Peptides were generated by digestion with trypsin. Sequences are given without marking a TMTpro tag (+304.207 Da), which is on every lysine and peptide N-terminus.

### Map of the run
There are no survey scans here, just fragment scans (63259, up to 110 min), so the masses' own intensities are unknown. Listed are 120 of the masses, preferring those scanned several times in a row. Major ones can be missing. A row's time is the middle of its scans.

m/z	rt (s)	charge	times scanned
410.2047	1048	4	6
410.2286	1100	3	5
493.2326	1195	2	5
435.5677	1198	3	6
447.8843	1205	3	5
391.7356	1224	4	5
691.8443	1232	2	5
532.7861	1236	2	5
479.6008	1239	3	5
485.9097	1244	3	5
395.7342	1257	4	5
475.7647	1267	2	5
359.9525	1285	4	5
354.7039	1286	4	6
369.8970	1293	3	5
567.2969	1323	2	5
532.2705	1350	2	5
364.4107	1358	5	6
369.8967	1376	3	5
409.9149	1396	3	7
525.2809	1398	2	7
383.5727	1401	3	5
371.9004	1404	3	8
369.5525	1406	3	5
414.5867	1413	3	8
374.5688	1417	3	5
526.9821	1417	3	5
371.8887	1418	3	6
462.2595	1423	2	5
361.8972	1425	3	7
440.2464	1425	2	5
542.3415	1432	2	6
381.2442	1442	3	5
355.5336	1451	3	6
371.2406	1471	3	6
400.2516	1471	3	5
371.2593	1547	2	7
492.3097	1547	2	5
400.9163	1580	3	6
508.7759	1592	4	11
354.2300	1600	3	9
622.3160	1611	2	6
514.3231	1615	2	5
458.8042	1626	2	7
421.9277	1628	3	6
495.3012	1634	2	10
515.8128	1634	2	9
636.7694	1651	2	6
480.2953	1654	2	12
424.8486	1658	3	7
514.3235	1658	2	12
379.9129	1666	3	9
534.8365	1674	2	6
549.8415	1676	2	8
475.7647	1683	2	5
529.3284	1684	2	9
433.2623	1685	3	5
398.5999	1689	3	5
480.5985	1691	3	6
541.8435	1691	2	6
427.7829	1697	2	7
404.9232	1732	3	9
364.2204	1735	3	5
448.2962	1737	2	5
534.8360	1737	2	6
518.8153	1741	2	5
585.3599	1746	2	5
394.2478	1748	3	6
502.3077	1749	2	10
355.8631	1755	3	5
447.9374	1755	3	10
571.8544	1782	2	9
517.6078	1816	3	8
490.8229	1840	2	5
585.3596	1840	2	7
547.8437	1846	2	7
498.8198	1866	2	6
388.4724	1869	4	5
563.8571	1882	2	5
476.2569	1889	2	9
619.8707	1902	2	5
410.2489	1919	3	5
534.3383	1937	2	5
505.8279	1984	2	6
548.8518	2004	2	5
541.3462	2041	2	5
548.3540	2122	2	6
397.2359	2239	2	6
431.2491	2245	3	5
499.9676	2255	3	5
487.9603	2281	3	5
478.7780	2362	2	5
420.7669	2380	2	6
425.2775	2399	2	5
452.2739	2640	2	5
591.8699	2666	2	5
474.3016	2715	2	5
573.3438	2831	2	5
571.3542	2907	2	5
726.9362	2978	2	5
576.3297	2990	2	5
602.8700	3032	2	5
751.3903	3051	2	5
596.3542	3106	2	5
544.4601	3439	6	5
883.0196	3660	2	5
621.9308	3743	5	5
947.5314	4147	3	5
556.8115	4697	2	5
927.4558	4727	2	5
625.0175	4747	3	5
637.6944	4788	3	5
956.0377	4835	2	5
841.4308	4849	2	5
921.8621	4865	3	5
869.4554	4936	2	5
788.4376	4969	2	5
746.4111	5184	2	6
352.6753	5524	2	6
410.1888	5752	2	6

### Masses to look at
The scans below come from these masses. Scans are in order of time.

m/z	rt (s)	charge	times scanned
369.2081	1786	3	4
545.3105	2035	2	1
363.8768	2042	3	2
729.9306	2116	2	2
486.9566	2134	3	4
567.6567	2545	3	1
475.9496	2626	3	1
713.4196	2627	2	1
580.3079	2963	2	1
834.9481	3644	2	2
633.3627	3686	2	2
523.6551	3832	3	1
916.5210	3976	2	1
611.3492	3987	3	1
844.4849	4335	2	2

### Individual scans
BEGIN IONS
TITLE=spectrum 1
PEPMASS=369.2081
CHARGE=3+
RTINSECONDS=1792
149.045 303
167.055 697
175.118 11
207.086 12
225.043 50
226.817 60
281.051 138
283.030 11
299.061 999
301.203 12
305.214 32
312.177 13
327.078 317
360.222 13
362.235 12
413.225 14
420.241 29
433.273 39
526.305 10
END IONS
Likeliest peptide: GAM[+15.9949]LTHR
Reliability: probable, 90%
Assignments:
- y1, 175.12
- tag ion, 305.21
- y2, 312.18
- b1, 362.24
- y3, 413.23
- b2, 433.27
- y4, 526.31

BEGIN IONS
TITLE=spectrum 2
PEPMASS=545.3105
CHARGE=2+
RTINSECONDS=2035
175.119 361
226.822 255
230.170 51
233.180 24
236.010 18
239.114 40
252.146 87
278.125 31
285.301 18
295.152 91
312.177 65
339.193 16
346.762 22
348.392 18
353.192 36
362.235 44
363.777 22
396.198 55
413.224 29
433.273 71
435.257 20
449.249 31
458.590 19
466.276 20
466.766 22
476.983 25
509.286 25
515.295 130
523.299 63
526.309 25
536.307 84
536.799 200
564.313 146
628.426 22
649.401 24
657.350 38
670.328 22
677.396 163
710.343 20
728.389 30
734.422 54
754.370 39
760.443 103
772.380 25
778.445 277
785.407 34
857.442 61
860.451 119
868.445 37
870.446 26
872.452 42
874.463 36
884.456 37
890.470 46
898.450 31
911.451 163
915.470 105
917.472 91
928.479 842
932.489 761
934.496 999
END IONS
Against scan 1, this peptide measures about 16.00 Da lighter. Recurring here: that scan's b1, b2, y1, y2, y3 and y4.
Likeliest peptide: GAMLTHR
Reliability: secure, 99%
Assignments:
- y1, 175.12
- y2-NH3, 295.15
- y2, 312.18
- b1, 362.24
- y3-NH3, 396.20
- y3, 413.22
- b2, 433.27
- b6-H2O²⁺, 449.25
- y4-NH3, 509.29
- y4, 526.31
- prec-H2O²⁺, 536.31
- prec-NH3²⁺, 536.80
- b3, 564.31
- a4, 649.40
- y5, 657.35
- b4, 677.40
- y6, 728.39
- b5, 778.45

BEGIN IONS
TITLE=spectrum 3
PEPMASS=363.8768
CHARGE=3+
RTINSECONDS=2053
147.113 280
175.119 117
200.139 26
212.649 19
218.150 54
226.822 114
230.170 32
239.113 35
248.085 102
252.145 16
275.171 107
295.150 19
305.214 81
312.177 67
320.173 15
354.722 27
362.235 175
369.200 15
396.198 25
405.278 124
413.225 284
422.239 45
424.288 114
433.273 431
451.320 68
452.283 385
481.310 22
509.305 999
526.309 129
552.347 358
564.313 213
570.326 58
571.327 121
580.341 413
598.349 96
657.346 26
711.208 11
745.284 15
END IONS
The same neutral mass as scan 2, at another charge and at about the same time. Recurring here: that scan's b1, b2, b3, y1, y2, y3, y4 and y5.
Likeliest peptide: GAMLTHR
Reliability: secure, 99%
Assignments:
- y1, 175.12
- y2-NH3, 295.15
- tag ion, 305.21
- y2, 312.18
- y5-H2O²⁺, 320.17
- b1, 362.24
- y3-NH3, 396.20
- a2, 405.28
- y3, 413.23
- b2, 433.27
- y4, 526.31
- b3, 564.31
- y5, 657.35

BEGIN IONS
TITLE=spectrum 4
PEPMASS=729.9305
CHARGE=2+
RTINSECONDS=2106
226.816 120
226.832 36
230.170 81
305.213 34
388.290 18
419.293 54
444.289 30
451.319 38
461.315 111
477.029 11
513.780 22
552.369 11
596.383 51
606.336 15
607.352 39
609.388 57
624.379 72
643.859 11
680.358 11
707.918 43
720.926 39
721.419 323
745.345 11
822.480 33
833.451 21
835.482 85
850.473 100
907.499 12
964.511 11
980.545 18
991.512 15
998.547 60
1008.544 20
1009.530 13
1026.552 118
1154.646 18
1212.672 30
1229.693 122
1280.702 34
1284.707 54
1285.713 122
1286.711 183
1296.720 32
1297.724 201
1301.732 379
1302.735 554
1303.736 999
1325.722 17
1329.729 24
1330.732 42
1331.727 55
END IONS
Likeliest peptide: RYPEGTK
Reliability: secure, 99%
Assignments:
- tag ion, 305.21
- y1, 451.32
- b1, 461.32
- y2, 552.37
- a2, 596.38
- b2-NH3, 607.35
- y3, 609.39
- b2, 624.38
- prec-H2O²⁺, 720.93
- a4, 822.48
- b4-NH3, 833.45
- y5, 835.48
- b4, 850.47
- b5, 907.50
- y6-H2O, 980.55
- b6-NH3, 991.51
- y6, 998.55
- b6, 1008.54

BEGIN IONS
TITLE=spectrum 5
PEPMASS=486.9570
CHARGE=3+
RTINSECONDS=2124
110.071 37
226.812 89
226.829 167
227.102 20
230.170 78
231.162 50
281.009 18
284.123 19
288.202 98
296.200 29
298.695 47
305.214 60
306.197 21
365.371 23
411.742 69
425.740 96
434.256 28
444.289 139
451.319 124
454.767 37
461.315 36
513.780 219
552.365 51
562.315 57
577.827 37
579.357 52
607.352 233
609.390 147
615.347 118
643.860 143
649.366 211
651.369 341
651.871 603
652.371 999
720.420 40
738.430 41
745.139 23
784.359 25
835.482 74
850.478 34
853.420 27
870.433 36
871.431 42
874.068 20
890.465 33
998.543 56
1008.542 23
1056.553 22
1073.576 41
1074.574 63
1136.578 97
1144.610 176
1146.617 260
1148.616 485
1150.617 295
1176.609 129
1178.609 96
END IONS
Same neutral mass as scan 4, in a different charge state and at about the same time. Shared peaks include scan 4's b1, b4, b6, y1, y2, y3, y5 and y6.
Likeliest peptide: RYPEGTK
Reliability: secure, 99%
Assignments:
- b1²⁺, 231.16
- tag ion, 305.21
- b4²⁺, 425.74
- y1, 451.32
- b1, 461.32
- y2, 552.37
- b2-NH3, 607.35
- y3, 609.39
- y4-H2O, 720.42
- y4, 738.43
- y5, 835.48
- b4, 850.48
- b5-NH3, 890.47
- y6, 998.54
- b6, 1008.54

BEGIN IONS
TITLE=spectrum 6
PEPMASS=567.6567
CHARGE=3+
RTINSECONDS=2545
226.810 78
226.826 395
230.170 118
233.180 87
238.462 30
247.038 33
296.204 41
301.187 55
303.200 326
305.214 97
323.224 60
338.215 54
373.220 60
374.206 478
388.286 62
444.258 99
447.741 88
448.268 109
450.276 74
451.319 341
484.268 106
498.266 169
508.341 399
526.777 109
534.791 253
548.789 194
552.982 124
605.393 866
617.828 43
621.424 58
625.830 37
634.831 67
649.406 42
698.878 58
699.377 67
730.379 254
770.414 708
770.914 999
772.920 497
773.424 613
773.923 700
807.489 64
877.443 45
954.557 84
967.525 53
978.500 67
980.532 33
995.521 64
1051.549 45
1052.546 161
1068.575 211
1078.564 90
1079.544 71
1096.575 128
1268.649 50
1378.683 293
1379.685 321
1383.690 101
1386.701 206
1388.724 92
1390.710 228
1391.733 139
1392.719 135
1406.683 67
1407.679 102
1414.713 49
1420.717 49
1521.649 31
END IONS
Likeliest peptide: NRGDFTTPGK
Reliability: secure, 99%
Assignments:
- y3²⁺, 303.20
- tag ion, 305.21
- b4²⁺, 374.21
- b5²⁺, 447.74
- y1, 451.32
- b6²⁺, 498.27
- y2, 508.34
- y7-NH3²⁺, 526.78
- b7²⁺, 548.79
- y3, 605.39
- b9²⁺, 625.83
- b4-NH3, 730.38
- y5, 807.49
- b5-NH3, 877.44
- y6, 954.56
- a6, 967.53
- b6-NH3, 978.50
- b6, 995.52
- a7, 1068.58
- b7-H2O, 1078.56
- b7-NH3, 1079.54
- b7, 1096.58

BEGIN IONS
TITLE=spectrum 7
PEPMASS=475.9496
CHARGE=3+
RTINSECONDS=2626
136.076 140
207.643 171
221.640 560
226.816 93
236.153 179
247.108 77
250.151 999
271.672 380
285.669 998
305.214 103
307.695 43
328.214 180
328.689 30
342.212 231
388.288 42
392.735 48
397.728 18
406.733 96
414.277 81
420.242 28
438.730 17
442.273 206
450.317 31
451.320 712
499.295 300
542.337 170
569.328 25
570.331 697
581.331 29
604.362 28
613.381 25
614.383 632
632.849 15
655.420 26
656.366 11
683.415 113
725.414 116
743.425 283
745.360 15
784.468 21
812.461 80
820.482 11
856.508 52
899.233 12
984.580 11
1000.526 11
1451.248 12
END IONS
Likeliest peptide: HGALEYK
Reliability: secure, 99%
Assignments:
- immonium Y, 136.08
- b1²⁺, 221.64
- b2²⁺, 250.15
- b3²⁺, 285.67
- tag ion, 305.21
- y2²⁺, 307.70
- b4²⁺, 342.21
- b5-H2O²⁺, 397.73
- b5²⁺, 406.73
- a1, 414.28
- y4-NH3²⁺, 420.24
- b1, 442.27
- y1, 451.32
- b2, 499.30
- a3, 542.34
- b3, 570.33
- y2, 614.38
- a4, 655.42
- b4, 683.42
- y3-H2O, 725.41
- y3, 743.43
- a5, 784.47
- b5, 812.46
- y4, 856.51

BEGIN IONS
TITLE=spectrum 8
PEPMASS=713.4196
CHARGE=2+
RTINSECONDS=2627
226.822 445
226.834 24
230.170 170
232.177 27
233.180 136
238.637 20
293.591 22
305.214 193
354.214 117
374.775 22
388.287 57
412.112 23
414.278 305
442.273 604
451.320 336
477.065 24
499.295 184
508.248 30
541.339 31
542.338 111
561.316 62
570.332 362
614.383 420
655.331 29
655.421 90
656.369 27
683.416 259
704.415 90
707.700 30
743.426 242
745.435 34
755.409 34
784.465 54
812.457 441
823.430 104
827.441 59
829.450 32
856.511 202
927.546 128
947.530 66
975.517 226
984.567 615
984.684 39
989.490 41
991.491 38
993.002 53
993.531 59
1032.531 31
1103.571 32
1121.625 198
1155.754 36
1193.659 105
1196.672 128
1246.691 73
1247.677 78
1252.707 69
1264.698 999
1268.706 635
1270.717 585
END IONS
The same neutral mass as scan 7, in a different charge state and at about the same time. Recurring here: scan 7's b2, b3, b4, b5, y1, y2, y3 and y4.
Likeliest peptide: HGALEYK
Reliability: secure, 99%
Assignments:
- tag ion, 305.21
- a1, 414.28
- b1, 442.27
- y1, 451.32
- b2, 499.30
- a3, 542.34
- b3, 570.33
- y2, 614.38
- a4, 655.42
- b4, 683.42
- prec-H2O²⁺, 704.42
- y3, 743.43
- a5, 784.47
- b5, 812.46
- y4, 856.51
- y5, 927.55
- a6, 947.53
- b6, 975.52
- y6, 984.57

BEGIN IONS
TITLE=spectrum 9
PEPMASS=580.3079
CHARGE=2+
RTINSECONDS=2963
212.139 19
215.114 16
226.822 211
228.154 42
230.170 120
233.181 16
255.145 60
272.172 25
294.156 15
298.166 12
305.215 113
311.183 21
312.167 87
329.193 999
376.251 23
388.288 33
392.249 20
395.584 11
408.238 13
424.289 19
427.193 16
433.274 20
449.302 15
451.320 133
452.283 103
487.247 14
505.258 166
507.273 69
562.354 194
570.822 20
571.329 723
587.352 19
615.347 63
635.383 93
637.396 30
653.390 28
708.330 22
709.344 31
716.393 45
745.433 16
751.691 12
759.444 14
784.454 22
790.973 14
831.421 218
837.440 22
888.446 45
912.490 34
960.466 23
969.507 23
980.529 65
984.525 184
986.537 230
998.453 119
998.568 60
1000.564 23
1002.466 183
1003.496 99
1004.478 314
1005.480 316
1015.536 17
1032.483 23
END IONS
Likeliest peptide: FYTDGPR
Reliability: secure, 98%
Assignments:
- y2-NH3, 255.15
- y2, 272.17
- tag ion, 305.22
- y3-H2O, 311.18
- y3-NH3, 312.17
- y3, 329.19
- a1, 424.29
- y4-NH3, 427.19
- b1, 452.28
- a2, 587.35
- b2, 615.35
- y6, 708.33
- b3, 716.39
- b4, 831.42
- b5, 888.45

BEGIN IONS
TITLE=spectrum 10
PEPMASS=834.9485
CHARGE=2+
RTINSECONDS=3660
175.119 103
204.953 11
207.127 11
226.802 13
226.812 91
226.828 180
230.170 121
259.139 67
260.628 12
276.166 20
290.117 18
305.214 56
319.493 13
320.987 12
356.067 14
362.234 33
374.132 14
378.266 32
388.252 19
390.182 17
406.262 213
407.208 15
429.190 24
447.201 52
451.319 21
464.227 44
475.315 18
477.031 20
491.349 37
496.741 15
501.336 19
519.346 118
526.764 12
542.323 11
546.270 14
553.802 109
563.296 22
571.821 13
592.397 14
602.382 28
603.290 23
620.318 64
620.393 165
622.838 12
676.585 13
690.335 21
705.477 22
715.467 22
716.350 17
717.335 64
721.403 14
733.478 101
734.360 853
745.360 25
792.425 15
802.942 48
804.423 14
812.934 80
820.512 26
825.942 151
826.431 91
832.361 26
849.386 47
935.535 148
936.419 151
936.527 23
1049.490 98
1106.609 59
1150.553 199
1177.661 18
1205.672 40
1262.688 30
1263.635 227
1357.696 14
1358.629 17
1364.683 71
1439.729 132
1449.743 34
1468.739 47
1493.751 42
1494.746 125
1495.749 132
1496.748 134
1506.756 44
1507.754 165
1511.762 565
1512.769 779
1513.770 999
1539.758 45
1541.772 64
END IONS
Likeliest peptide: TLTISDNGVGMTR
Reliability: secure, 99%
Assignments:
- y1, 175.12
- y2-NH3, 259.14
- y2, 276.17
- internal GMT, 290.12
- tag ion, 305.21
- internal SDNG, 374.13
- a1, 378.27
- y3-NH3, 390.18
- b1, 406.26
- y3, 407.21
- y4-NH3, 447.20
- y4, 464.23
- a2, 491.35
- b2-H2O, 501.34
- b2, 519.35
- y5-NH3, 546.27
- y5, 563.30
- a3, 592.40
- b3-H2O, 602.38
- y6-NH3, 603.29
- y6, 620.32
- b3, 620.39
- a4, 705.48
- b4-H2O, 715.47
- y7-H2O, 716.35
- y7-NH3, 717.34
- b4, 733.48
- y7, 734.36
- b5, 820.51
- prec-H2O²⁺, 825.94
- prec-NH3²⁺, 826.43
- y8-NH3, 832.36
- y8, 849.39
- b6, 935.54
- y9, 936.42
- b8, 1106.61
- y11, 1150.55
- b9, 1205.67
- b10, 1262.69
- y12, 1263.64

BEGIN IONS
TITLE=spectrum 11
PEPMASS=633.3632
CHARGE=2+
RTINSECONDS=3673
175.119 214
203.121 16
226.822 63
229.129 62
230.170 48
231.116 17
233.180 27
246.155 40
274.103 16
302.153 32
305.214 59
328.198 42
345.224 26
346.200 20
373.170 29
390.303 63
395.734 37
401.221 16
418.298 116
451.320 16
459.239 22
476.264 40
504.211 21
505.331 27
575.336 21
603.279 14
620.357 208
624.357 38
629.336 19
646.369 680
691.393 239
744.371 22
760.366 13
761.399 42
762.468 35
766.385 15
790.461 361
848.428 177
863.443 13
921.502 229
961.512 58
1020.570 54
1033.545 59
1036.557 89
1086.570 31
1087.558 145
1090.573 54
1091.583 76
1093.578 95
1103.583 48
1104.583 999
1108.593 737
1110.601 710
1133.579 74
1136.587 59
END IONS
Likeliest peptide: LSDAVMVAR
Reliability: secure, 99%
Assignments:
- y1, 175.12
- internal VM-CO, 203.12
- y2-NH3, 229.13
- internal VM, 231.12
- y2, 246.16
- internal SDA, 274.10
- internal AVM, 302.15
- tag ion, 305.21
- y3-NH3, 328.20
- y3, 345.22
- internal SDAV, 373.17
- a1, 390.30
- internal AVMV, 401.22
- b1, 418.30
- y4-NH3, 459.24
- y4, 476.26
- b2, 505.33
- y5, 575.34
- b3, 620.36
- prec-H2O²⁺, 624.36
- y6, 646.37
- b4, 691.39
- y7-NH3, 744.37
- y7, 761.40
- a5, 762.47
- b5, 790.46
- y8, 848.43
- b6, 921.50
- b7, 1020.57

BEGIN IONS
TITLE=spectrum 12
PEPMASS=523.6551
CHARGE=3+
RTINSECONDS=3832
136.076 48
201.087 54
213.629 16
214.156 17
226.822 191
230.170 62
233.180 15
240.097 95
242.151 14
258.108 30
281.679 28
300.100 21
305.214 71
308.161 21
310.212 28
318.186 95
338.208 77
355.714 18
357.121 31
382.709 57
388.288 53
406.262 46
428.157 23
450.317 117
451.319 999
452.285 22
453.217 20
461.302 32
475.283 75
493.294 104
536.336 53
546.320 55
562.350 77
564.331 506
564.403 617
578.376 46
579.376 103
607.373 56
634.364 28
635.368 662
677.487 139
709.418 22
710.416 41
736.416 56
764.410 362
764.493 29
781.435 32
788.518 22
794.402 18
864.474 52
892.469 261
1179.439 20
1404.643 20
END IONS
Likeliest peptide: TSAAEQLLK
Reliability: secure, 99%
Assignments:
- internal AE, 201.09
- internal QL-CO, 214.16
- internal EQ-H2O, 240.10
- internal QL, 242.15
- internal EQ, 258.11
- tag ion, 305.21
- b1, 406.26
- y1, 451.32
- b2-H2O, 475.28
- b2, 493.29
- a3, 536.34
- b3-H2O, 546.32
- b3, 564.33
- y2, 564.40
- a4, 607.37
- b4, 635.37
- y3, 677.49
- a5, 736.42
- b5, 764.41
- y4-NH3, 788.52
- a6, 864.47
- b6, 892.47

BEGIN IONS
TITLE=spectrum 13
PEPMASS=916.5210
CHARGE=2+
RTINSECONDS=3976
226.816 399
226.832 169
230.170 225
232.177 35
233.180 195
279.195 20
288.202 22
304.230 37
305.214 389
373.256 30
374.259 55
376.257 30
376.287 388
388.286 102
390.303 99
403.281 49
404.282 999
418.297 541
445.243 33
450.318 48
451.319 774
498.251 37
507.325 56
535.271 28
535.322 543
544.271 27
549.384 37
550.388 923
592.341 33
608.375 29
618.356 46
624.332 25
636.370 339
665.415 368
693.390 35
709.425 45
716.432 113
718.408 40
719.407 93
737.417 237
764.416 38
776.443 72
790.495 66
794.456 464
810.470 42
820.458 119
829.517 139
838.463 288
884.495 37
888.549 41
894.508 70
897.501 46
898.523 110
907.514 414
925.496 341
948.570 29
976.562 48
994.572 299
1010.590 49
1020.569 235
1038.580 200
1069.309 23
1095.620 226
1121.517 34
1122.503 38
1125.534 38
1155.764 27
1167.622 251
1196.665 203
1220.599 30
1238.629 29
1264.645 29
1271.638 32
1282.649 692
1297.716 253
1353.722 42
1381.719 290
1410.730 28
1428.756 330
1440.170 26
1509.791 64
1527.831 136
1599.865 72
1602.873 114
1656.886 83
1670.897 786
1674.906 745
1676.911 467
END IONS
Likeliest peptide: VMTTTSIEDVK
Reliability: secure, 99%
Assignments:
- tag ion, 305.21
- a1, 376.29
- b1, 404.28
- y1, 451.32
- a2, 507.33
- b2, 535.32
- y2, 550.39
- a3, 608.38
- b3-H2O, 618.36
- b3, 636.37
- y3, 665.42
- a4, 709.43
- b4-H2O, 719.41
- b4, 737.42
- y4-H2O, 776.44
- y4, 794.46
- a5, 810.47
- b5-H2O, 820.46
- b5, 838.46
- a6, 897.50
- prec-H2O²⁺, 907.51
- b6, 925.50
- y6-H2O, 976.56
- y6, 994.57
- a7, 1010.59
- b7-H2O, 1020.57
- b7, 1038.58
- y7, 1095.62
- b8, 1167.62
- y8, 1196.67
- b9-H2O, 1264.65
- b9, 1282.65
- y9, 1297.72
- a10, 1353.72
- b10, 1381.72
- y10, 1428.76

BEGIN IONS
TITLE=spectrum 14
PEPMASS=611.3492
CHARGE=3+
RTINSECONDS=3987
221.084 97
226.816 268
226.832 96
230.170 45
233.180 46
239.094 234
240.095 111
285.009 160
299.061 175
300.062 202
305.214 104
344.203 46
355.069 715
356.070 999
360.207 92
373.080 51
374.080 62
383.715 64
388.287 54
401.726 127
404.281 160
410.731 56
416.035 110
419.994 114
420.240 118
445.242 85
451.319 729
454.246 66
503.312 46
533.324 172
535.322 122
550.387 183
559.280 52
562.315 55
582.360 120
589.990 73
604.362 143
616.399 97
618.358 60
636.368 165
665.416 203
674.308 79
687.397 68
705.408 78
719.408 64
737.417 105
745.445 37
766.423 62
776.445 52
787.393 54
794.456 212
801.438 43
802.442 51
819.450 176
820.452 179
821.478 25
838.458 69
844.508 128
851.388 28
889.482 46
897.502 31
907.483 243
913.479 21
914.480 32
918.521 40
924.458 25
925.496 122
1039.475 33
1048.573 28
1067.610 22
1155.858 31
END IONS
Same neutral mass as scan 13, in a different charge state and at about the same time. Shared peaks include scan 13's b3, b4, b5, b6, y1, y2, y3 and y4.
Likeliest peptide: VMTTTSIEDVK
Reliability: secure, 99%
Assignments:
- tag ion, 305.21
- b1, 404.28
- y1, 451.32
- b2, 535.32
- y2, 550.39
- b3-H2O, 618.36
- b3, 636.37
- y3, 665.42
- b4-H2O, 719.41
- b4, 737.42
- y4-H2O, 776.45
- y4, 794.46
- b5-H2O, 820.45
- b5, 838.46
- a6, 897.50
- b6-H2O, 907.48
- b6, 925.50
Probably co-isolated: DIATNVEWM[+15.9949]K [z=3] - b2 533.32, b3 604.36, b4 705.41, b5 819.45, y4 913.48, b6 918.52

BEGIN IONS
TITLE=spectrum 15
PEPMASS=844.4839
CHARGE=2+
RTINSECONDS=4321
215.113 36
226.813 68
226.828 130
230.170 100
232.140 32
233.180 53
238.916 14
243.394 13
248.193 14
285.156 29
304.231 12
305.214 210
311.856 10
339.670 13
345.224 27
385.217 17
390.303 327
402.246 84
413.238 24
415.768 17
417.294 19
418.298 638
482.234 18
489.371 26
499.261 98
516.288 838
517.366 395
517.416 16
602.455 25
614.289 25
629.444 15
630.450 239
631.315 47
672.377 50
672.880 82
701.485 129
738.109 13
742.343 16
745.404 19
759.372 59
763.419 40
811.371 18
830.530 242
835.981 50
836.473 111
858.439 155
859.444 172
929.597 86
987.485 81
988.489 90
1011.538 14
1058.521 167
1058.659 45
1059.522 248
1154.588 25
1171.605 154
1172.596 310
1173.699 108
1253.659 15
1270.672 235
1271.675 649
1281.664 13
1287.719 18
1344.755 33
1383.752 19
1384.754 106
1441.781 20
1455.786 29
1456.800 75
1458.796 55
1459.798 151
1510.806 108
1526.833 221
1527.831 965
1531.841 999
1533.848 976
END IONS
Likeliest peptide: IVLAEVQDNGIGR
Reliability: secure, 99%
Assignments:
- y2-NH3, 215.11
- y2, 232.14
- internal NGI, 285.16
- tag ion, 305.21
- y3, 345.22
- y4-NH3, 385.22
- a1, 390.30
- y4, 402.25
- internal VLAE, 413.24
- b1, 418.30
- a2, 489.37
- y5-NH3, 499.26
- y5, 516.29
- b2, 517.37
- a3, 602.46
- y6-NH3, 614.29
- b3, 630.45
- y6, 631.32
- b4, 701.49
- y7-NH3, 742.34
- y7, 759.37
- b5, 830.53
- y8, 858.44
- b6, 929.60
- y9, 987.49
- y9 isotope, 988.49
- y10, 1058.52
- y11-NH3, 1154.59
- y11, 1171.61
- y12, 1270.67

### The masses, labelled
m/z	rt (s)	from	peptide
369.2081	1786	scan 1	GAM[+15.9949]LTHR
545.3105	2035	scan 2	GAMLTHR
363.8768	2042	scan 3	GAMLTHR
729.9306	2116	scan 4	RYPEGTK
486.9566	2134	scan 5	RYPEGTK
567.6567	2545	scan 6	NRGDFTTPGK
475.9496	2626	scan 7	HGALEYK
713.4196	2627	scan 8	HGALEYK
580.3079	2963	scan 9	FYTDGPR
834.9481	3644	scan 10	TLTISDNGVGMTR
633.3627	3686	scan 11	LSDAVMVAR
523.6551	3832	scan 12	TSAAEQLLK
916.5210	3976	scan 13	VMTTTSIEDVK
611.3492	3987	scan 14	VMTTTSIEDVK
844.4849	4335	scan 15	IVLAEVQDNGIGR